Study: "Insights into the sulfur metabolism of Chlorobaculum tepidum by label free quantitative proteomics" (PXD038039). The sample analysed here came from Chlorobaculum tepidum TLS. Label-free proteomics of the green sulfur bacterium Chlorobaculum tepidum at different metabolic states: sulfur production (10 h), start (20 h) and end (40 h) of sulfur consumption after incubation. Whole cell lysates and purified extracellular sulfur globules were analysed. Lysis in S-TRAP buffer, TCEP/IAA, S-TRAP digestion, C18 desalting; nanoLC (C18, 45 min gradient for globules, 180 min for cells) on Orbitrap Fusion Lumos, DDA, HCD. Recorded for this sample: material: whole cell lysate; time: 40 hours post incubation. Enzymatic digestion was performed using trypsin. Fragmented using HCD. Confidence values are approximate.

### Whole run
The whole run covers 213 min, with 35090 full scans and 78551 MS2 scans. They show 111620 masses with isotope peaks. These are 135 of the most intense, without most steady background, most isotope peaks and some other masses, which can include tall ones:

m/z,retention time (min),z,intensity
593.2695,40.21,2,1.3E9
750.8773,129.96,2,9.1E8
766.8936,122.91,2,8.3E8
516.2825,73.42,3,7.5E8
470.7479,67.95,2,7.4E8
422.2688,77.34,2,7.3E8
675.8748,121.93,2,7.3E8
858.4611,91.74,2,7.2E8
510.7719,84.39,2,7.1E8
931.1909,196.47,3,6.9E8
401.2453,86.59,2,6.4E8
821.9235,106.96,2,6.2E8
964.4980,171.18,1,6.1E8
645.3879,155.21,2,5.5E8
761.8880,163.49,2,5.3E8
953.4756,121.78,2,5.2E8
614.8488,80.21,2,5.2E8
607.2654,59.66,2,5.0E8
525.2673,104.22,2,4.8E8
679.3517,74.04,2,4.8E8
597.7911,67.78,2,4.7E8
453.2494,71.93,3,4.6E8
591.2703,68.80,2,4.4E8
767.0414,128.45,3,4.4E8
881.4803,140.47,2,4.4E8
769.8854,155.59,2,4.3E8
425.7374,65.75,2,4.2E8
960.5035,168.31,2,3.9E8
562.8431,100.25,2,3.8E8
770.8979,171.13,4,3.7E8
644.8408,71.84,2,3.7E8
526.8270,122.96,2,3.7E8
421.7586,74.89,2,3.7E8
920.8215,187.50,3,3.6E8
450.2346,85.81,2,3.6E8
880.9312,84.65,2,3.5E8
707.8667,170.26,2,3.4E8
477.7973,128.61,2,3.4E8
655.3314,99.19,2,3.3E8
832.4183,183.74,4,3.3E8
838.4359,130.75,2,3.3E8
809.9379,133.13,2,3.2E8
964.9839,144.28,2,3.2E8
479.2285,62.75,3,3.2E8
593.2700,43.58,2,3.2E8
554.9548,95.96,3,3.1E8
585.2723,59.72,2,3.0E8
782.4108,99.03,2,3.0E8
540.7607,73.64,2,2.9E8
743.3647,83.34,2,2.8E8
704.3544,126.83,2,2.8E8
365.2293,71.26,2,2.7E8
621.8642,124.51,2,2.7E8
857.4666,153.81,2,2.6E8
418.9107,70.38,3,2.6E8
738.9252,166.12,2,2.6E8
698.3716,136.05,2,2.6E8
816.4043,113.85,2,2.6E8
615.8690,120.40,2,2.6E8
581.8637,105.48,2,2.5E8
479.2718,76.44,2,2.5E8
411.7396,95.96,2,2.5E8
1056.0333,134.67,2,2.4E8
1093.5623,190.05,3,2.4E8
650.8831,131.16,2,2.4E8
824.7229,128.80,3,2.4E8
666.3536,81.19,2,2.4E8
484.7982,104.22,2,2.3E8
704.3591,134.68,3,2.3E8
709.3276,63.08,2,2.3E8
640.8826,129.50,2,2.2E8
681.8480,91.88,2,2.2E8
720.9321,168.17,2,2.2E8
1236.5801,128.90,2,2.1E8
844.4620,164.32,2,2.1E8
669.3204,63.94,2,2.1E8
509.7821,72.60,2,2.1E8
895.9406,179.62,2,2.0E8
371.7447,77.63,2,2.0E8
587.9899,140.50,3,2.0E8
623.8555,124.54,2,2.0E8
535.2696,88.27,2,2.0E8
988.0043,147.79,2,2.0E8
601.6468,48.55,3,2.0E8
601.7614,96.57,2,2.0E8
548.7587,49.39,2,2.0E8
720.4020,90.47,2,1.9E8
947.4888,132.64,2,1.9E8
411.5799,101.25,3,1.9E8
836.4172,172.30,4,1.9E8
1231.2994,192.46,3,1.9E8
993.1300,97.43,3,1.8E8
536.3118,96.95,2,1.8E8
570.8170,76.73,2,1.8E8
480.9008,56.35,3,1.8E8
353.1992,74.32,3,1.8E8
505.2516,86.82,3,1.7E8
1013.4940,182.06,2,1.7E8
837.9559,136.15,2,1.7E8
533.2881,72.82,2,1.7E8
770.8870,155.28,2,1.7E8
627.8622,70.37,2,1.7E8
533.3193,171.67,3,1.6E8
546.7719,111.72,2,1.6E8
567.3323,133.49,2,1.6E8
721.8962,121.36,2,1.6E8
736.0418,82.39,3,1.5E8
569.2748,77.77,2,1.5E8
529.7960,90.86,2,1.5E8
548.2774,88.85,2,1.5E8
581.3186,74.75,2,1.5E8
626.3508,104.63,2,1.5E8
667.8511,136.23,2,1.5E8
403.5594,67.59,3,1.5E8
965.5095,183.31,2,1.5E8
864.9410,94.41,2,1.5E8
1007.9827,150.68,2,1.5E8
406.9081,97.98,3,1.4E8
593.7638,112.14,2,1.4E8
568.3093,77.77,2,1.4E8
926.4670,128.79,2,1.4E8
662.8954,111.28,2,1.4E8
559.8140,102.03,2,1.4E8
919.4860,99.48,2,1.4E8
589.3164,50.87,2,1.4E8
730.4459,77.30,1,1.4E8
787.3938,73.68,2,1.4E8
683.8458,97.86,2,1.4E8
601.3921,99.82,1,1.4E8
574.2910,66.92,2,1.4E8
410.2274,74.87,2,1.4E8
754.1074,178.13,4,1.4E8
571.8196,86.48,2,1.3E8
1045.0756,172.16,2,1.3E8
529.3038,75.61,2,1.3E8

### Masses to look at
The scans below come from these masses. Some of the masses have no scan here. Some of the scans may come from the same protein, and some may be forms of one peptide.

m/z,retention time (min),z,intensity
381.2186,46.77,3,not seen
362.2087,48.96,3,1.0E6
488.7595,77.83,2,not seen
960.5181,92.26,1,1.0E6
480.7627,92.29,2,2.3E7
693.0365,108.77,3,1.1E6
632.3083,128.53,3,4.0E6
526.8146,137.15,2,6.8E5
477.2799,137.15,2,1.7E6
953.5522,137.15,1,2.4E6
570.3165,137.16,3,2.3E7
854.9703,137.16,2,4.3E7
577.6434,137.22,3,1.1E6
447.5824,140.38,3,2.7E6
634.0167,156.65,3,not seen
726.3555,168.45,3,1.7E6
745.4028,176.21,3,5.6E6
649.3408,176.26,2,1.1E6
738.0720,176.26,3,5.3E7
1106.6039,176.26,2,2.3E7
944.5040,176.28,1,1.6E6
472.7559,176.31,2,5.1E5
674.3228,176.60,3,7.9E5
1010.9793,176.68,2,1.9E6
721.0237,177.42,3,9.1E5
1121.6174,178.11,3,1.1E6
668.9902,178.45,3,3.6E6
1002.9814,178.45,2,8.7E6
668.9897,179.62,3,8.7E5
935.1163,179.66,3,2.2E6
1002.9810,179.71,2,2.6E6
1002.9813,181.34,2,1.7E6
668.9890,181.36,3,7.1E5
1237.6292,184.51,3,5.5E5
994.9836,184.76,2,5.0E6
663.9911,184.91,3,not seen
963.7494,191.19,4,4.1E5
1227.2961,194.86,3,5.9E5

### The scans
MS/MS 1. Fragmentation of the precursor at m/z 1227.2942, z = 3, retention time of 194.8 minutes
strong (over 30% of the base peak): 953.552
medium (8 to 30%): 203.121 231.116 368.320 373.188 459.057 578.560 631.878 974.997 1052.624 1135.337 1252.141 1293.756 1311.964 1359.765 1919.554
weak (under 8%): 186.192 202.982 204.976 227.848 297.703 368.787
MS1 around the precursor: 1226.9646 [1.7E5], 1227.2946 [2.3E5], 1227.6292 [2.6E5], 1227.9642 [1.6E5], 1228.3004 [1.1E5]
Potential peptides:
1) MVFSNPFQLIGYAADMGKDTAQQIVPGVQNLIGR isolated at M+1 [20%]
2) MVFSN[Deamidated]PFQLIGYAADMGKDTAQQIVPGVQNLIGR [20%]
3) MVFSNPFQLIGYAADMGKDTAQ[Deamidated]QIVPGVQNLIGR [15%]
4) other [45%]
The 1 Da shift has two readings: isotope or deamidation.
Protein: Chlorosome protein I (csmI, O68988), if the peptide is right
Peak identities, assuming the first:
y9	953.552
y10 +V	1052.624
y12 +QI	1293.756
b2 +MV	231.116
a2	203.121
int. PFQ	373.188

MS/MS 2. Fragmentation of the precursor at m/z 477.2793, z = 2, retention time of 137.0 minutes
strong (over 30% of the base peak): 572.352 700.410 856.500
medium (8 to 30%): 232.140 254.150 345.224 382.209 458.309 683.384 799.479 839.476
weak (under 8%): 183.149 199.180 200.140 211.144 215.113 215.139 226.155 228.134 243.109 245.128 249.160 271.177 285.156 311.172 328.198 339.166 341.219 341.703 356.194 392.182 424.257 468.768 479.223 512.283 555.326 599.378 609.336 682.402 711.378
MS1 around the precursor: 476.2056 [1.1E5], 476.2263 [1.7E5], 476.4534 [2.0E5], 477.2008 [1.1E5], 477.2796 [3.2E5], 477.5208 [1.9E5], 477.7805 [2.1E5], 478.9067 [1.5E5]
Potential peptides:
1) PGVQNLIGR [99%]
Protein: Chlorosome protein I (csmI, O68988)
Peak identities:
y2 +GR	232.140
y3 +I	345.224
y4 +L	458.309
y5 +N	572.352
y6 +Q	700.410
y7 +V	799.479
y8 +G	856.500
b3 +PGV	254.150
b4 +Q	382.209
b6 +NL	609.336
y2-NH3	215.113
y3-NH3	328.198
y5-NH3	555.326
y6-NH3	683.384
y8-NH3	839.476
b5-NH3	479.223
a3	226.155
p-NH3++	468.768
int. VQ-CO	200.140
int. VQ	228.134
int. QN	243.109
int. GVQ	285.156
int. NLI	341.219
int. QNL	356.194

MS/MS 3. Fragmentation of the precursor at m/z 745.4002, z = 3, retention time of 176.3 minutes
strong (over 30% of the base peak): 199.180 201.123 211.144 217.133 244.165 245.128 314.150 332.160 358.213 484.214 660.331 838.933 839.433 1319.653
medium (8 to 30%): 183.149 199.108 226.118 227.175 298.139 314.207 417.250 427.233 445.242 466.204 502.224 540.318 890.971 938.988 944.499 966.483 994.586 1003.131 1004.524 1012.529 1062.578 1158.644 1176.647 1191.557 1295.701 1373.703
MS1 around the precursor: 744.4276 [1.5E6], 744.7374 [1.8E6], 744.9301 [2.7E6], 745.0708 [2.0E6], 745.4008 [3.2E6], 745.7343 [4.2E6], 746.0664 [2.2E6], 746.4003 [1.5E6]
Potential peptides:
1) LPFSLPFLPQQPQATASLEK, carrying a sodium ion in place of a proton (+21.982 Da) at an undetermined site [40%]
2) other [60%]
Protein: Chlorosome protein I (csmI, O68988), if the peptide is right
Peak identities:
y2 +E[Cation:Na]K	298.139
y9	966.483
y12 +PQQ	1319.653
y12++	660.331
y15++ +PFL	838.933
y17++ +SL	938.988
y18++ +F	1012.529
b2 +LP	211.144
b3 +F	358.213
b4 +S	445.242
b4-H2O	427.233
b5-H2O	540.318
b9-H2O	994.586
a2	183.149
a4	417.250
int. PFS-H2O	314.150
int. PFS	332.160
y15++ isotope	839.433

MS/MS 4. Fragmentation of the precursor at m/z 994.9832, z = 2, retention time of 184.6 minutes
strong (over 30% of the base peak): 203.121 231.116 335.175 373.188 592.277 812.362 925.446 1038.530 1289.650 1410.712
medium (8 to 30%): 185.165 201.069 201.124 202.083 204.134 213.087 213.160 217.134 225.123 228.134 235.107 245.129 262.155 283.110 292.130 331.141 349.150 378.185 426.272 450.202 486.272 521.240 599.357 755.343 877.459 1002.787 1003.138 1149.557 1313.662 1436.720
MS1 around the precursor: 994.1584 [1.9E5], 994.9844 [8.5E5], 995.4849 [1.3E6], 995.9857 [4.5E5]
Potential peptides:
1) MVFSNPFQLIGYAADMGK [99%]
Protein: Chlorosome protein I (csmI, O68988)
Peak identities:
y2 +GK	204.134
y3 +M	335.175
y4 +D	450.202
y5 +A	521.240
y6 +A	592.277
y7 +Y	755.343
y8 +G	812.362
y9 +I	925.446
y10 +L	1038.530
y12 +FQ	1313.662
y13 +P	1410.712
b2 +MV	231.116
b3 +F	378.185
y11-NH3	1149.557
a2	203.121
int. SN	202.083
int. PF-CO	217.134
int. FS	235.107
int. PF	245.129
int. GYA	292.130
int. FSN-H2O	331.141
int. FSN	349.150
int. PFQ	373.188
int. PFQL	486.272
int. PFQLI	599.357

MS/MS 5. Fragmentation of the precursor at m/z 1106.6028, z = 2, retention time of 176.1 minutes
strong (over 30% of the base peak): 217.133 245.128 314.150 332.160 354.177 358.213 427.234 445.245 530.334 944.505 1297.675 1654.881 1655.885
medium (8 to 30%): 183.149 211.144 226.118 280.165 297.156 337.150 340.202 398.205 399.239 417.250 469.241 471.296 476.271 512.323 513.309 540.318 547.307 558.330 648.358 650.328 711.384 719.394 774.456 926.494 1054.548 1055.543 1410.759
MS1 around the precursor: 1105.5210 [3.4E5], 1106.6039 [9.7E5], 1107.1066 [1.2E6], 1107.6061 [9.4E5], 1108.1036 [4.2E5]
Potential peptides:
1) LPFSLPFLPQQPQATASLEK [99%]
Protein: Chlorosome protein I (csmI, O68988)
Peak identities:
y4	476.271
y5 +A	547.307
y6 +T	648.358
y7 +A	719.394
y9 +PQ	944.505
y12 +PQQ	1297.675
y13 +L	1410.759
y15 +PF	1654.881
b2 +LP	211.144
b3 +F	358.213
b4 +S	445.245
b5 +L	558.330
y9-H2O	926.494
y10-H2O	1054.548
y10-NH3	1055.543
b3-H2O	340.202
b4-H2O	427.234
b5-H2O	540.318
a2	183.149
a4	417.250
a5	530.334
int. PF-CO	217.133
int. PQ	226.118
int. PF	245.128
int. PQA	297.156
int. PFS-H2O	314.150
int. PFS	332.160
int. PQQ	354.177
int. PQAT	398.205
int. PQATA	469.241
int. LPFL	471.296
int. PQQPQA	650.328
int. PFLPQQ	711.384
y15 isotope	1655.885

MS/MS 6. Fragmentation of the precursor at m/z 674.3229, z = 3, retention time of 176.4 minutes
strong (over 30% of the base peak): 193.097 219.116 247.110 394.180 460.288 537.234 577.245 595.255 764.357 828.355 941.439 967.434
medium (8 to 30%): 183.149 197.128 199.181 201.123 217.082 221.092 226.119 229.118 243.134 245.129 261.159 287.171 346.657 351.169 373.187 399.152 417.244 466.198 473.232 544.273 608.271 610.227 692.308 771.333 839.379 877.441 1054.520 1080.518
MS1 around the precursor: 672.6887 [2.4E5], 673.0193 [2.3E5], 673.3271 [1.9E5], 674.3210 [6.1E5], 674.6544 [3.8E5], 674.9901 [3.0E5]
Potential peptides:
1) M[Oxidation]VFSNPFQLIGYAADM[Oxidation]GK [99%]
Protein: Chlorosome protein I (csmI, O68988)
Peak identities:
y3 +M[Oxidation]GK	351.169
y4 +D	466.198
y5 +A	537.234
y6 +A	608.271
y7 +Y	771.333
y8 +G	828.355
y9 +I	941.439
y10 +L	1054.520
b2 +M[Oxidation]V	247.110
b3 +F	394.180
b5 +SN	595.255
b6 +P	692.308
b7 +F	839.379
b8 +Q	967.434
b9 +L	1080.518
y3-CH4SO	287.171
y5-CH4SO	473.232
y6-CH4SO	544.273
y8-CH4SO	764.357
y9-CH4SO	877.441
b5-H2O	577.245
a2	219.116
int. GY-CO	193.097
int. GY	221.092
int. PF	245.129
int. PFQ	373.187

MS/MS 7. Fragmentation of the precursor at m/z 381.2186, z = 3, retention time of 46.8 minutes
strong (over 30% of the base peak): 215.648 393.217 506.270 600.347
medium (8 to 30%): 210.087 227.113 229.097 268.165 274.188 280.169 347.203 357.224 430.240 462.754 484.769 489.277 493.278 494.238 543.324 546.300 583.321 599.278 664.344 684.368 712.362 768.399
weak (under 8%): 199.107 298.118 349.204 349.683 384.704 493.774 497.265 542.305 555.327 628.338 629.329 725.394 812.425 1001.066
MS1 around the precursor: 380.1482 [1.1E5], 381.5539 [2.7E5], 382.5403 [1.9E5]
Potential peptides:
1) LSRPEEVRR [50%]
2) other [50%]
Protein: Chlorosome protein I (csmI, O68988), if the peptide is right
Peak identities:
y3++ +VRR	215.648
y4++ +E	280.169
y6++ +PE	393.217
b3 +LSR	357.224
b5 +PE	583.321
b6 +E	712.362
y4-NH3	542.305
y6-NH3	768.399
y6-NH3++	384.704
y7-NH3++	462.754
y8-NH3++	506.270
a5	555.327
a6	684.368

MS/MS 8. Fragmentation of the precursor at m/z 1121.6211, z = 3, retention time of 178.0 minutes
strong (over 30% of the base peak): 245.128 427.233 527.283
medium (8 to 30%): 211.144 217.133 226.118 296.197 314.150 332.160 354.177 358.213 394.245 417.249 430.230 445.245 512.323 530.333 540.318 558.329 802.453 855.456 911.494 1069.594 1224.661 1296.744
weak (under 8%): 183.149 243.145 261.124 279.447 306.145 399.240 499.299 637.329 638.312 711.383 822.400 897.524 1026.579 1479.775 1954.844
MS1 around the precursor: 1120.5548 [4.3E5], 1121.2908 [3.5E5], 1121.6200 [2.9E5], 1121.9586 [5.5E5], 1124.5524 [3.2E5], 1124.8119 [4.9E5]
Potential peptides:
1) LPFSLPFLPQQPQATASLEKVTITVQPPAKD isolated at M+1 [70%]
2) LPFSLPFLPQ[Deamidated]QPQATASLEKVTITVQPPAKD [5%]
3) LPFSLPFLPQQPQ[Deamidated]ATASLEKVTITVQPPAKD [5%]
4) LPFSLPFLPQQ[Deamidated]PQATASLEKVTITVQPPAKD [5%]
The 1 Da shift has two readings: isotope or deamidation.
Protein: Chlorosome protein I (csmI, O68988)
Peak identities, assuming the first:
y4	430.230
y5 +P	527.283
y8 +TVQ	855.456
y10 +TI	1069.594
y12 +KV	1296.744
b2 +LP	211.144
b3 +F	358.213
b4 +S	445.245
b5 +L	558.329
b7 +PF	802.453
y6-H2O	637.329
y6-NH3	638.312
b4-H2O	427.233
b5-H2O	540.318
b8-H2O	897.524
a2	183.149
a4	417.249
a5	530.333
int. PF-CO	217.133
int. PQ	226.118
int. PF	245.128
int. PFS-H2O	314.150
int. PFS	332.160
int. PQQ	354.177
int. PPAK	394.245
int. PFLPQQ	711.383

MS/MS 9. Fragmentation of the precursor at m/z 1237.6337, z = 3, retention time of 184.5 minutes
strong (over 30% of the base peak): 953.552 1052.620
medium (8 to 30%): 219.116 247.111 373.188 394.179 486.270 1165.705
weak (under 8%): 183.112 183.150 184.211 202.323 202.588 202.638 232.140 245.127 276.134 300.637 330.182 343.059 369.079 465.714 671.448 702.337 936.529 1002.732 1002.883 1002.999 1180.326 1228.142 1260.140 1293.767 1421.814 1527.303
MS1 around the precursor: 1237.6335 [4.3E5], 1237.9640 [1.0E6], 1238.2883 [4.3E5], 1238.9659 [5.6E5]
Potential peptides:
1) M[Oxidation]VFSNPFQLIGYAADM[Oxidation]GKDTAQQIVPGVQNLIGR [60%]
2) other [40%]
Protein: Chlorosome protein I (csmI, O68988), if the peptide is right
Peak identities:
y2 +GR	232.140
y9	953.552
y10 +V	1052.620
y11 +I	1165.705
y12 +Q	1293.767
y13 +Q	1421.814
b2 +M[Oxidation]V	247.111
b3 +F	394.179
y9-NH3	936.529
b2-CH4SO	183.112
b3-CH4SO	330.182
a2	219.116
int. PF	245.127
int. FQ	276.134
int. PFQ	373.188
int. PFQL	486.270

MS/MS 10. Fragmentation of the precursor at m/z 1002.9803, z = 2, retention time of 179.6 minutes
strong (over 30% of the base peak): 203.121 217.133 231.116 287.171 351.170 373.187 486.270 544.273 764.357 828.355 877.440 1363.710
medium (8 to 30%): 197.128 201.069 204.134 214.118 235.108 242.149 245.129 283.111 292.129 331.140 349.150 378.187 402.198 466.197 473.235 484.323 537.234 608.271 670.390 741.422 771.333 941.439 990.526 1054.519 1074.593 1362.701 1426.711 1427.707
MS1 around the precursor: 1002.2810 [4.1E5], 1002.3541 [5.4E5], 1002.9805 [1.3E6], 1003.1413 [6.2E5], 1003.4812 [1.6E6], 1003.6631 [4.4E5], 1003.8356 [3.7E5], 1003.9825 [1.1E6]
Compared with scan 6, the neutral mass is about 16.00 Da lighter. The peaks in common include scan 6's y3, y4, y5, y6, y7, y8, y9 and y10. Shifted by that mass: scan 6's b2 to 231.116, b3 to 378.187.
Potential peptides:
1) MVFSNPFQLIGYAADM[Oxidation]GK [99%]
Protein: Chlorosome protein I (csmI, O68988)
Peak identities:
y2 +GK	204.134
y3 +M[Oxidation]	351.170
y4 +D	466.197
y5 +A	537.234
y6 +A	608.271
y7 +Y	771.333
y8 +G	828.355
y9 +I	941.439
y10 +L	1054.519
y13 +PFQ	1426.711
b2 +MV	231.116
b3 +F	378.187
y3-CH4SO	287.171
y4-CH4SO	402.198
y5-CH4SO	473.235
y6-CH4SO	544.273
y8-CH4SO	764.357
y9-CH4SO	877.440
y10-CH4SO	990.526
y13-CH4SO	1362.701
a2	203.121
int. GYA	292.129
int. FSN-H2O	331.140
int. FSN	349.150
int. PFQ	373.187
int. PFQL	486.270
y13-CH4SO isotope	1363.710
y13 isotope	1427.707

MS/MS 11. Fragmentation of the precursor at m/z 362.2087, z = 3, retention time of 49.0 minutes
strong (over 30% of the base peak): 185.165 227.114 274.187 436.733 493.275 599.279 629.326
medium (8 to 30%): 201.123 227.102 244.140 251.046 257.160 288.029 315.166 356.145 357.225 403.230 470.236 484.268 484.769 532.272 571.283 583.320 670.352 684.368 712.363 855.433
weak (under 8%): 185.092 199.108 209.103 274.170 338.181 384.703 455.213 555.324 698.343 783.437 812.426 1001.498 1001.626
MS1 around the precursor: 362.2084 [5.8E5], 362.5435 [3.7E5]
Potential peptides:
1) VLSRPEEVR [99%]
Protein: Chlorosome protein I (csmI, O68988)
Peak identities:
y2 +VR	274.187
y3 +E	403.230
y4 +E	532.272
y5 +P	629.326
y5++	315.166
y7++ +SR	436.733
y8++ +L	493.275
y2-NH3	257.160
y6-NH3++	384.703
y7-NH3	855.433
y8-H2O++	484.268
a2	185.165
int. PE-CO	199.108
int. LS	201.123
int. PE	227.102
int. SR	244.140
int. PEE	356.145
int. LSR	357.225
int. PEEV	455.213
int. SRPE	470.236
y8-H2O++ isotope	484.769

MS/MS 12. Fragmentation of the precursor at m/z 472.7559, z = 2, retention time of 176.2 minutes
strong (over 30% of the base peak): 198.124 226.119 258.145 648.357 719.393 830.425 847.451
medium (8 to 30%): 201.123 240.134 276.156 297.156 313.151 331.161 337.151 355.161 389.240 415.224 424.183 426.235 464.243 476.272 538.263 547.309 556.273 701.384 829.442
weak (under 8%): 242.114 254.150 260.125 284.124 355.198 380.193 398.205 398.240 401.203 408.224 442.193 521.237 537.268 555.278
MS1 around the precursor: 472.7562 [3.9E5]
Against scan 5, this peptide measures about 1267.69 Da lighter. Recurring here: that scan's y4, y5, y6 and y7.
Potential peptides:
1) PQATASLEK [99%]
Protein: Chlorosome protein I (csmI, O68988)
Peak identities:
y2 +EK	276.156
y3 +L	389.240
y4 +S	476.272
y5 +A	547.309
y6 +T	648.357
y7 +A	719.393
y8 +Q	847.451
b2 +PQ	226.119
b3 +A	297.156
b4 +T	398.205
b6 +AS	556.273
y2-H2O	258.145
y7-H2O	701.384
y8-H2O	829.442
y8-NH3	830.425
y8-H2O++	415.224
b4-H2O	380.193
b6-H2O	538.263
a2	198.124
p-NH3++	464.243
int. SL	201.123
int. TAS-H2O	242.114
int. TAS	260.125
int. ATAS	331.161
int. ASLE	401.203

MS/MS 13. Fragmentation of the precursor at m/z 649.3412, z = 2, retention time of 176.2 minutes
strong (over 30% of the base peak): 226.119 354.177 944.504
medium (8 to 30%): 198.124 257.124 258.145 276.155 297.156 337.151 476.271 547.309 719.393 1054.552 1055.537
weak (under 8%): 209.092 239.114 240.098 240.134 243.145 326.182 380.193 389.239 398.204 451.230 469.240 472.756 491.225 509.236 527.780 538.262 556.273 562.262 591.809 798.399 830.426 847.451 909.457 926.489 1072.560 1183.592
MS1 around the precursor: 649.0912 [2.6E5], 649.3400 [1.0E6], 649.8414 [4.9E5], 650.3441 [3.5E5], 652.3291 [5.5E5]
Relative to scan 12, the neutral mass is about 353.17 Da heavier. Shared peaks include that scan's b2, y2, y3, y4, y5, y7 and y8.
Potential peptides:
1) PQQPQATASLEK [99%]
Protein: Chlorosome protein I (csmI, O68988)
Peak identities:
y2 +EK	276.155
y3 +L	389.239
y4 +S	476.271
y5 +A	547.309
y7 +AT	719.393
y8 +Q	847.451
y9 +P	944.504
y9++	472.756
y10 +Q	1072.560
b2 +PQ	226.119
b3 +Q	354.177
b4 +P	451.230
y2-H2O	258.145
y8-NH3	830.426
y9-H2O	926.489
y10-H2O	1054.552
y10-NH3	1055.537
y10-H2O++	527.780
y11-NH3	1183.592
y11-H2O++	591.809
b2-NH3	209.092
b3-NH3	337.151
b5-NH3	562.262
a2	198.124
a3	326.182
int. QQ	257.124
int. PQA	297.156
int. PQAT	398.204
int. PQATA	469.240
int. PQATAS	556.273

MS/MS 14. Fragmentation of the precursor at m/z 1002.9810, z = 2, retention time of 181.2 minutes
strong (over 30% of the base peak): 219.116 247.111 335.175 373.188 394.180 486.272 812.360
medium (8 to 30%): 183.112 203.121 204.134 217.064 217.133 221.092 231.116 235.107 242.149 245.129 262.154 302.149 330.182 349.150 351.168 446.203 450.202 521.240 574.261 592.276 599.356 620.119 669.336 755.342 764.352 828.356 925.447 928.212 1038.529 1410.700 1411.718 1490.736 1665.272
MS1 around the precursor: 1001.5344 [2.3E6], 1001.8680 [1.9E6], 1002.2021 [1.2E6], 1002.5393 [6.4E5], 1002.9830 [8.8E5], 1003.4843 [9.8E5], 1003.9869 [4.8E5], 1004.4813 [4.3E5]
Relative to scan 6, the neutral mass is about 16.00 Da lighter. The peaks in common include scan 6's b2 and b3. Shifted by that mass: scan 6's y3 to 335.175, y4 to 450.202, y5 to 521.240, y6 to 592.276, y7 to 755.342.
Potential peptides:
1) M[Oxidation]VFSNPFQLIGYAADMGK [99%]
Protein: Chlorosome protein I (csmI, O68988)
Peak identities:
y2 +GK	204.134
y3 +M	335.175
y4 +D	450.202
y5 +A	521.240
y6 +A	592.276
y7 +Y	755.342
y8 +G	812.360
y9 +I	925.447
y10 +L	1038.529
y13 +PFQ	1410.700
b2 +M[Oxidation]V	247.111
b3 +F	394.180
y6-H2O	574.261
b2-CH4SO	183.112
b3-CH4SO	330.182
a2	219.116
int. PF-CO	217.133
int. GY	221.092
int. FS	235.107
int. QL	242.149
int. PF	245.129
int. FSN	349.150
int. PFQ	373.188
int. FSNP	446.203
int. PFQL	486.272
int. PFQLI	599.356

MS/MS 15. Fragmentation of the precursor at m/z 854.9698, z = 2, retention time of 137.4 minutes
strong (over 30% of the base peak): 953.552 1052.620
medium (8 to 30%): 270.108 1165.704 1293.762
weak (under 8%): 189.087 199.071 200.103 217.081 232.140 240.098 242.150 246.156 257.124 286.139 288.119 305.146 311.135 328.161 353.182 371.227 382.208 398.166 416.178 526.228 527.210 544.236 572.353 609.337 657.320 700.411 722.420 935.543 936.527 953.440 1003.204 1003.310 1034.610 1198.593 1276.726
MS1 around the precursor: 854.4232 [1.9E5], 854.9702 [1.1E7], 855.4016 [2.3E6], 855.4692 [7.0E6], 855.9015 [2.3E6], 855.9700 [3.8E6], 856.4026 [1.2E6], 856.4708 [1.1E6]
Relative to scan 2, the neutral mass is about 755.38 Da heavier. The two peak together, so the shorter may have broken off the longer in the ion source. Shared peaks include scan 2's y2, y5 and y6.
Potential peptides:
1) DTAQQIVPGVQNLIGR [99%]
Protein: Chlorosome protein I (csmI, O68988)
Peak identities:
y2 +GR	232.140
y5 +NLI	572.353
y6 +Q	700.411
y9 +PGV	953.552
y10 +V	1052.620
y11 +I	1165.704
y12 +Q	1293.762
b2 +DT	217.081
b3 +A	288.119
b4 +Q	416.178
b5 +Q	544.236
b6 +I	657.320
y9-NH3	936.527
y12-NH3	1276.726
b2-H2O	199.071
b3-H2O	270.108
b4-H2O	398.166
b5-H2O	526.228
b5-NH3	527.210
a2	189.087
int. AQ	200.103
int. QI	242.150
int. QQ	257.124
int. AQQ	328.161
int. PGVQ	382.208
int. PGVQNL	609.337

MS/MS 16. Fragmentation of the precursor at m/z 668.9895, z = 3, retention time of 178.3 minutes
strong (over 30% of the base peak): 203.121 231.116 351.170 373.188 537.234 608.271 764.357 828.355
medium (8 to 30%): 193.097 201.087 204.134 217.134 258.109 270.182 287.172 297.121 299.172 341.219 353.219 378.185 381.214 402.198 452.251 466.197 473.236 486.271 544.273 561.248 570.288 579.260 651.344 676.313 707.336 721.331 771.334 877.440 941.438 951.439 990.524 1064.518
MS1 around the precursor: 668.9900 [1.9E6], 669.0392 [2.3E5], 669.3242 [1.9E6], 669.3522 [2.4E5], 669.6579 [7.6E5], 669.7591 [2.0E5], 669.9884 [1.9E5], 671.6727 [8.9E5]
The same neutral mass as scan 10, at another charge. Recurring here: that scan's y2, y3, y4, y5, y6, y7, y8 and y9.
Potential peptides:
1) MVFSNPFQLIGYAADM[Oxidation]GK [99%]
Protein: Chlorosome protein I (csmI, O68988)
Peak identities:
y2 +GK	204.134
y3 +M[Oxidation]	351.170
y4 +D	466.197
y5 +A	537.234
y6 +A	608.271
y7 +Y	771.334
y8 +G	828.355
y9 +I	941.438
b2 +MV	231.116
b3 +F	378.185
b5 +SN	579.260
b6 +P	676.313
b8 +FQ	951.439
b9 +L	1064.518
y3-CH4SO	287.172
y4-CH4SO	402.198
y5-CH4SO	473.236
y6-CH4SO	544.273
y7-CH4SO	707.336
y8-CH4SO	764.357
y9-CH4SO	877.440
y10-CH4SO	990.524
b5-H2O	561.248
a2	203.121
int. AAD	258.109
int. PFQ	373.188
int. PFQL	486.271

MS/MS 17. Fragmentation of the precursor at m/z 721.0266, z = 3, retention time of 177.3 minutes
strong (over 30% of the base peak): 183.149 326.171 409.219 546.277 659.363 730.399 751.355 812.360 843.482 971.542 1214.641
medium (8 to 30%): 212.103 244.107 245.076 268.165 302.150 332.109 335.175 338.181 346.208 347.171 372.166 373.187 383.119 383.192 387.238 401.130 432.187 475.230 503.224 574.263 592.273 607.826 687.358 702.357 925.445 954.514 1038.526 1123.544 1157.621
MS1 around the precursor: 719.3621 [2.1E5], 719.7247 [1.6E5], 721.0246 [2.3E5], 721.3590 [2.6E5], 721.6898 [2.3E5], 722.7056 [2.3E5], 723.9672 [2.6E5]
Against scan 14, this peptide measures about 156.11 Da heavier. The peaks in common include that scan's y3, y6, y8, y9 and y10.
Potential peptides:
1) RM[Oxidation]VFSNPFQLIGYAADMGK [90%]
Protein: Chlorosome protein I (csmI, O68988)
Peak identities:
y3 +MGK	335.175
y6 +AAD	592.273
y8 +GY	812.360
y9 +I	925.445
y10 +L	1038.526
b6	751.355
b9 +PFQ	1123.544
y4-H2O	432.187
y5-H2O	503.224
y6-H2O	574.263
b6-CH4SO	687.358
int. PFQ	373.187

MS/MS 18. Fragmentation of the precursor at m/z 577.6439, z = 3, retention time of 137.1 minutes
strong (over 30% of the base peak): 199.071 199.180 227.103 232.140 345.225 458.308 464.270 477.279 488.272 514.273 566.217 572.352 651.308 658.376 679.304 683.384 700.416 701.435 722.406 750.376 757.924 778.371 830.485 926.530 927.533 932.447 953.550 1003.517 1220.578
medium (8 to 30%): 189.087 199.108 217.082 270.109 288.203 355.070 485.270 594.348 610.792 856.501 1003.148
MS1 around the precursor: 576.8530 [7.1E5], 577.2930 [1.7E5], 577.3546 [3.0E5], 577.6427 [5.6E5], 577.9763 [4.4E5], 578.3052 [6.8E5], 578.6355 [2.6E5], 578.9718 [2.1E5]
Potential peptides: unidentified

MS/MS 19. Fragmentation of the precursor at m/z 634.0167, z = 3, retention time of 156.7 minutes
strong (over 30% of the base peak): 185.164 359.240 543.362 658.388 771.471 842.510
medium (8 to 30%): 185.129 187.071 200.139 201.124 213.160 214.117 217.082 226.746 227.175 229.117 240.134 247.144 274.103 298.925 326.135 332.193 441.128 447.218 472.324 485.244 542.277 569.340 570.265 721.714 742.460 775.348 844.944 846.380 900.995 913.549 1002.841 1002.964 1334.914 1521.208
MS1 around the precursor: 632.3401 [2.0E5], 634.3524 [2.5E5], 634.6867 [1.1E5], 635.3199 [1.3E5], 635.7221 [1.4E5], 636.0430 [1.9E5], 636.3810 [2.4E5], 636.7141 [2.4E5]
Potential peptides:
1) VLSAKEETEAALDALIAR [99%]
Protein: Protein CR006 P-loop domain-containing protein (CT0683, Q8KEK5)
Peak identities:
y3 +IAR	359.240
y4 +L	472.324
y5 +A	543.362
y6 +D	658.388
y7 +L	771.471
y8 +A	842.510
y9 +A	913.549
y17++	900.995
b2 +VL	213.160
b9-H2O++	485.244
a2	185.164
int. AL	185.129
int. DA	187.071
int. AK	200.139
int. LS	201.124
int. LI	227.175
int. LD	229.117

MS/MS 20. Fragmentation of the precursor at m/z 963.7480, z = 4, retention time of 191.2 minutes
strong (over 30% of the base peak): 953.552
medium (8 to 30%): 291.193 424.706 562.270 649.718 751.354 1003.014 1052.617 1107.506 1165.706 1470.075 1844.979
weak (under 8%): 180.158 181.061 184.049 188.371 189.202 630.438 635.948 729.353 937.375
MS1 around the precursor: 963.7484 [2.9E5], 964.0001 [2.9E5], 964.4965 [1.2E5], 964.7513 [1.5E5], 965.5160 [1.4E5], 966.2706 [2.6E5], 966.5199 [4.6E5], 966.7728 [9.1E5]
Potential peptides:
1) RM[Oxidation]VFSNPFQLIGYAADMGKDTAQQIVPGVQNLIGR isolated at M+1 [55%]
2) other [45%]
Protein: Chlorosome protein I (csmI, O68988), if the peptide is right
Peak identities:
y9	953.552
y10 +V	1052.617
y11 +I	1165.706
b6	751.354
b7++ +P	424.706
b9++ +FQ	562.270

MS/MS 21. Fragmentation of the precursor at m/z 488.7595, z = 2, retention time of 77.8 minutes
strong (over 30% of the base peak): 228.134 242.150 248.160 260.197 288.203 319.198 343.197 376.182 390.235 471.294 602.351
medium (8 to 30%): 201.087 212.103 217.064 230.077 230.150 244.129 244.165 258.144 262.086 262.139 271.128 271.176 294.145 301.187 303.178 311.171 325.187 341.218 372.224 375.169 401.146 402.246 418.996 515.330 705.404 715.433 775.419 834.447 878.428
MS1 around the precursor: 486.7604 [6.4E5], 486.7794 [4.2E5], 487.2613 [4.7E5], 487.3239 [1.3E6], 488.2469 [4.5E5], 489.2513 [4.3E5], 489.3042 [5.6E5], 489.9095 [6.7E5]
Potential peptides:
1) M[Oxidation]NLIINDK [99%]
Protein: Chlorosome protein I (csmI, O68988)
Peak identities:
y2 +DK	262.139
y3 +N	376.182
y5 +II	602.351
y6 +L	715.433
b2 +M[Oxidation]N	262.086
b3 +L	375.169
y2-H2O	244.129
b3-CH4SO	311.171

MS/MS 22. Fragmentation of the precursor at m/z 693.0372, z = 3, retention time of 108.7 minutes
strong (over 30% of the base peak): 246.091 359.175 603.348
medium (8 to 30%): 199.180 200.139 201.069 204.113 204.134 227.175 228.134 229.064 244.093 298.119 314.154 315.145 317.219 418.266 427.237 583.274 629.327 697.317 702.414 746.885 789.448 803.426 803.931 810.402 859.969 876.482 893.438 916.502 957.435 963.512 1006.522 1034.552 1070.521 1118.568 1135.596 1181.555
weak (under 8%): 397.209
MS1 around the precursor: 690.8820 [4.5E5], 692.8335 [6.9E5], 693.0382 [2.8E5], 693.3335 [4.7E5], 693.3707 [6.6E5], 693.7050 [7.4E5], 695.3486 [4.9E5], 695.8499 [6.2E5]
Potential peptides:
1) MNLIINDKTASSSVGQTIGK [99%]
Protein: Chlorosome protein I (csmI, O68988)
Peak identities:
y2 +GK	204.134
y3 +I	317.219
y4 +T	418.266
y6 +GQ	603.348
y7 +V	702.414
y8 +S	789.448
y9 +S	876.482
y10 +S	963.512
y11 +A	1034.552
y12 +T	1135.596
y15++ +NDK	746.885
y16++ +I	803.426
y17++ +I	859.969
b2 +MN	246.091
b3 +L	359.175
y12-NH3	1118.568
b2-NH3	229.064
int. LI-CO	199.180
int. NL-CO	200.139
int. LI	227.175
int. NL	228.134
y16++ isotope	803.931
Probable co-eluting peptide: WQIM[Oxidation]INGESYK/2 at m/z 692.83, with b2 315.145, y3 397.209, y5 583.274, y6 697.317, y7 810.402, y8 957.435, y9 1070.521

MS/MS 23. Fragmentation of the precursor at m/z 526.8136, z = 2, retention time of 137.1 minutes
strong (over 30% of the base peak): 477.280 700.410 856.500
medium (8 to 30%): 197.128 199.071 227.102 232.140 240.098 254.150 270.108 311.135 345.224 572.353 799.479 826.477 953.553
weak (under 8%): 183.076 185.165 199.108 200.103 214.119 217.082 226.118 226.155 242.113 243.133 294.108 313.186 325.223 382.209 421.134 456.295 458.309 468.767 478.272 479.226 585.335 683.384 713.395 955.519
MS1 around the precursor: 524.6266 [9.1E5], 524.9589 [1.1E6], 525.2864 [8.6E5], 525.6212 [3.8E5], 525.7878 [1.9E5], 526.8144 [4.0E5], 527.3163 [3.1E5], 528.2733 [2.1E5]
Relative to scan 2, this peptide measures about 99.07 Da heavier. The two peak together, so the shorter may have broken off the longer in the ion source. Recurring here: that scan's y2, y3, y4, y5, y6, y7 and y8.
Potential peptides:
1) VPGVQNLIGR [99%]
Protein: Chlorosome protein I (csmI, O68988)
Peak identities:
y2 +GR	232.140
y3 +I	345.224
y4 +L	458.309
y5 +N	572.353
y6 +Q	700.410
y7 +V	799.479
y8 +G	856.500
y9 +P	953.553
y9++	477.280
b2 +VP	197.128
b3 +G	254.150
y6-NH3	683.384
y9-NH3++	468.767
a3	226.155
int. PGVQ	382.209

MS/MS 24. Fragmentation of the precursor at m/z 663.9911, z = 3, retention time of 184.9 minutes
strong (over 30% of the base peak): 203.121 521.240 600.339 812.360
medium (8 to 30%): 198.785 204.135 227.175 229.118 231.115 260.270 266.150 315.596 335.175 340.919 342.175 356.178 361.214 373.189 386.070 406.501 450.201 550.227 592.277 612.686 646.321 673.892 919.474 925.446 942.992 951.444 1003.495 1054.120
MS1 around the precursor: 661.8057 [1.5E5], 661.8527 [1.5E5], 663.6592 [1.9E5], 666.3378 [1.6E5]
Potential peptides:
1) MVFSNPFQLIGYAADMGK isolated at M+1 [98%]
Protein: Chlorosome protein I (csmI, O68988)
Peak identities:
y2 +GK	204.135
y3 +M	335.175
y4 +D	450.201
y5 +A	521.240
y6 +A	592.277
y8 +GY	812.360
y9 +I	925.446
b2 +MV	231.115
b8	951.444
a2	203.121
int. LI	227.175
int. PFQ	373.189

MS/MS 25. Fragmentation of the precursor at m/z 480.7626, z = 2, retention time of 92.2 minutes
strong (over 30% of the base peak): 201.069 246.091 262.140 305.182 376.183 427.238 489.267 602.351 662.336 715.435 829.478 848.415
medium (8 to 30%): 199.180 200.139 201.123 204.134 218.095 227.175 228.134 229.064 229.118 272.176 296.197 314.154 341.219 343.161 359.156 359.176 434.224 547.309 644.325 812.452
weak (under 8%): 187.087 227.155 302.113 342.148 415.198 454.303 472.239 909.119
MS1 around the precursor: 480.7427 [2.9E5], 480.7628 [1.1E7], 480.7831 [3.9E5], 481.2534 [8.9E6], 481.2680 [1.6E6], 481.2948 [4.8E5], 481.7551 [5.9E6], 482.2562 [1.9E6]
Relative to scan 21, this peptide measures about 15.99 Da lighter. Shared peaks include scan 21's y2, y3, y5 and y6. Moved by the same mass: scan 21's b2 to 246.091, b3 to 359.176.
Potential peptides:
1) MNLIINDK [99%]
Protein: Chlorosome protein I (csmI, O68988)
Peak identities:
y2 +DK	262.140
y3 +N	376.183
y4 +I	489.267
y5 +I	602.351
y6 +L	715.435
y7 +N	829.478
b2 +MN	246.091
b3 +L	359.176
y3-NH3	359.156
y4-NH3	472.239
y7-NH3	812.452
b2-NH3	229.064
b3-NH3	342.148
a2	218.095
int. LI-CO	199.180
int. NL-CO	200.139
int. LI	227.175
int. NL	228.134
int. NLI	341.219
int. IND	343.161
int. NLII	454.303
Probable co-eluting peptide: IWDLETGK/2 at m/z 481.25, with y2 204.134, y3 305.182, b3 415.198, y4 434.224, y5 547.309, y6 662.336, y7 848.415

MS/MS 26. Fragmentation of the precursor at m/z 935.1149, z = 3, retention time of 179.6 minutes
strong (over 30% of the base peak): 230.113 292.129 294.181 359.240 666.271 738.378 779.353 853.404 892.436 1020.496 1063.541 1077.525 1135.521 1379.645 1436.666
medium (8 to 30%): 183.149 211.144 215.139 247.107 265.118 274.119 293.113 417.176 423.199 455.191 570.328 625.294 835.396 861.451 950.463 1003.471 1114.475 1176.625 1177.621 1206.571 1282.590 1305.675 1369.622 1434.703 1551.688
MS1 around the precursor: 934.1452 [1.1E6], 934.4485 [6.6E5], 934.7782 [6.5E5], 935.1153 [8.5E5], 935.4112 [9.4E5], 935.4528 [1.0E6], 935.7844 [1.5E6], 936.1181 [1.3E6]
Potential peptides:
1) TSELGHLDPLLEEYESEYQYLFK [99%]
Protein: Protein CR006 P-loop domain-containing protein (CT0683, Q8KEK5)
Peak identities:
y2 +FK	294.181
y4 +YL	570.328
y6 +YQ	861.451
y8 +SE	1077.525
y9 +E	1206.571
y10 +Y	1369.622
b6	625.294
b7 +L	738.378
b8 +D	853.404
b9 +P	950.463
b10 +L	1063.541
b11 +L	1176.625
b12 +E	1305.675
b13 +E	1434.703
b8-H2O	835.396
int. GHLD	423.199
int. YQY	455.191
b11 isotope	1177.621

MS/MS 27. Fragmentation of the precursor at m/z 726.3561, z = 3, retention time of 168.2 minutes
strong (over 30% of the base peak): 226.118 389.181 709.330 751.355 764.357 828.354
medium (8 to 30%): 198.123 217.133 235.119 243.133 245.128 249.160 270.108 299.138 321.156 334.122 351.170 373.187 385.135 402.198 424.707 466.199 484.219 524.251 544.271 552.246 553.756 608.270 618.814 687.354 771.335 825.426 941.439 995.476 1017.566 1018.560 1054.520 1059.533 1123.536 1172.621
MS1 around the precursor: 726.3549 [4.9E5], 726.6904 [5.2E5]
Against scan 17, the neutral mass is about 15.99 Da heavier. Recurring here: that scan's b6 and b9. Shifted by that mass: that scan's y3 to 351.170, y6 to 608.270, y8 to 828.354, y9 to 941.439, y10 to 1054.520.
Potential peptides:
1) RM[Oxidation]VFSNPFQLIGYAADM[Oxidation]GK [99%]
Protein: Chlorosome protein I (csmI, O68988)
Peak identities:
y3 +M[Oxidation]GK	351.170
y4 +D	466.199
y6 +AA	608.270
y7 +Y	771.335
y8 +G	828.354
y9 +I	941.439
y10 +L	1054.520
b6	751.355
b7++ +P	424.707
b8 +F	995.476
b9 +Q	1123.536
b10++ +L	618.814
y4-CH4SO	402.198
y6-CH4SO	544.271
y8-CH4SO	764.357
b6-CH4SO	687.354
b9-CH4SO	1059.533
b9-NH3++	553.756
b10-CH4SO	1172.621
int. PFQ	373.187

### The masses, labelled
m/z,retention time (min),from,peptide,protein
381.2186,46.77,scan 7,LSRPEEVRR (uncertain),"csmI, if the peptide is right"
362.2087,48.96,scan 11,VLSRPEEVR,csmI
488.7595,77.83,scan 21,M[Oxidation]NLIINDK,csmI
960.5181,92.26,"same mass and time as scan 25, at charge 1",MNLIINDK,csmI
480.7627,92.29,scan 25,MNLIINDK,csmI
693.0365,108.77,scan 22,MNLIINDKTASSSVGQTIGK,csmI
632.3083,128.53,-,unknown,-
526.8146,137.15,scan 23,VPGVQNLIGR,csmI
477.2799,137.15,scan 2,PGVQNLIGR,csmI
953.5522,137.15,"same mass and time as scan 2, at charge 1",PGVQNLIGR,csmI
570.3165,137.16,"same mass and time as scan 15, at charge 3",DTAQQIVPGVQNLIGR,csmI
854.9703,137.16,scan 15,DTAQQIVPGVQNLIGR,csmI
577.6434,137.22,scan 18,unknown,-
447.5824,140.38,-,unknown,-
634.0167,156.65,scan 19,VLSAKEETEAALDALIAR,Protein CR006 P-loop domain-containing protein (Q8KEK5)
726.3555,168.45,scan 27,RM[Oxidation]VFSNPFQLIGYAADM[Oxidation]GK,csmI
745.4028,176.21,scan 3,"LPFSLPFLPQQPQATASLEK and a sodium ion in place of a proton (+21.982 Da), position not fixed by the fragments (only a guess)","csmI, if the peptide is right"
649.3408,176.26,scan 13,PQQPQATASLEK,csmI
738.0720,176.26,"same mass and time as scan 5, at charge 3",LPFSLPFLPQQPQATASLEK,csmI
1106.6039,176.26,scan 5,LPFSLPFLPQQPQATASLEK,csmI
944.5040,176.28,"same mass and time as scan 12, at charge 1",PQATASLEK,csmI
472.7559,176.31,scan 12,PQATASLEK,csmI
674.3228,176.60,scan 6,M[Oxidation]VFSNPFQLIGYAADM[Oxidation]GK,csmI
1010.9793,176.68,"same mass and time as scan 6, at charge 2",M[Oxidation]VFSNPFQLIGYAADM[Oxidation]GK,csmI
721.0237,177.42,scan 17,RM[Oxidation]VFSNPFQLIGYAADMGK,csmI
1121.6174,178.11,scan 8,LPFSLPFLPQQPQATASLEKVTITVQPPAKD isolated at M+1 (uncertain),csmI
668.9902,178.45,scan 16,MVFSNPFQLIGYAADM[Oxidation]GK,csmI
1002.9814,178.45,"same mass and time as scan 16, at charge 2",MVFSNPFQLIGYAADM[Oxidation]GK,csmI
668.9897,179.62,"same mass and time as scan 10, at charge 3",MVFSNPFQLIGYAADM[Oxidation]GK,csmI
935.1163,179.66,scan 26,TSELGHLDPLLEEYESEYQYLFK,Protein CR006 P-loop domain-containing protein (Q8KEK5)
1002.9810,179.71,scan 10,MVFSNPFQLIGYAADM[Oxidation]GK,csmI
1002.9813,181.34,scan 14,M[Oxidation]VFSNPFQLIGYAADMGK,csmI
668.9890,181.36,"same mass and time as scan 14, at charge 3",M[Oxidation]VFSNPFQLIGYAADMGK,csmI
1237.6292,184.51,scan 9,M[Oxidation]VFSNPFQLIGYAADM[Oxidation]GKDTAQQIVPGVQNLIGR (uncertain),"csmI, if the peptide is right"
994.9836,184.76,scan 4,MVFSNPFQLIGYAADMGK,csmI
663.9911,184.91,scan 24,MVFSNPFQLIGYAADMGK isolated at M+1,csmI
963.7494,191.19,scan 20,RM[Oxidation]VFSNPFQLIGYAADMGKDTAQQIVPGVQNLIGR isolated at M+1 (uncertain),"csmI, if the peptide is right"
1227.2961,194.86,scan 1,MVFSNPFQLIGYAADMGKDTAQQIVPGVQNLIGR isolated at M+1 (only a guess),"csmI, if the peptide is right"

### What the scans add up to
- Scans 2, 4, 5, 6, 8, 10, 11, 12, 13, 14, 15, 16, 17, 21, 22, 23, 24, 25 and 27: 12 peptides of Chlorosome protein I (csmI, O68988). These scans cover residues 1-20, 89-132 and 214-244 of its 244 residues. Scans 1, 3, 7, 9 and 20 may belong here too.
- Scans 19 and 26: 2 peptides of Protein CR006 P-loop domain-containing protein (CT0683, Q8KEK5). These scans cover residues 346-363 and 620-642 of its 767 residues.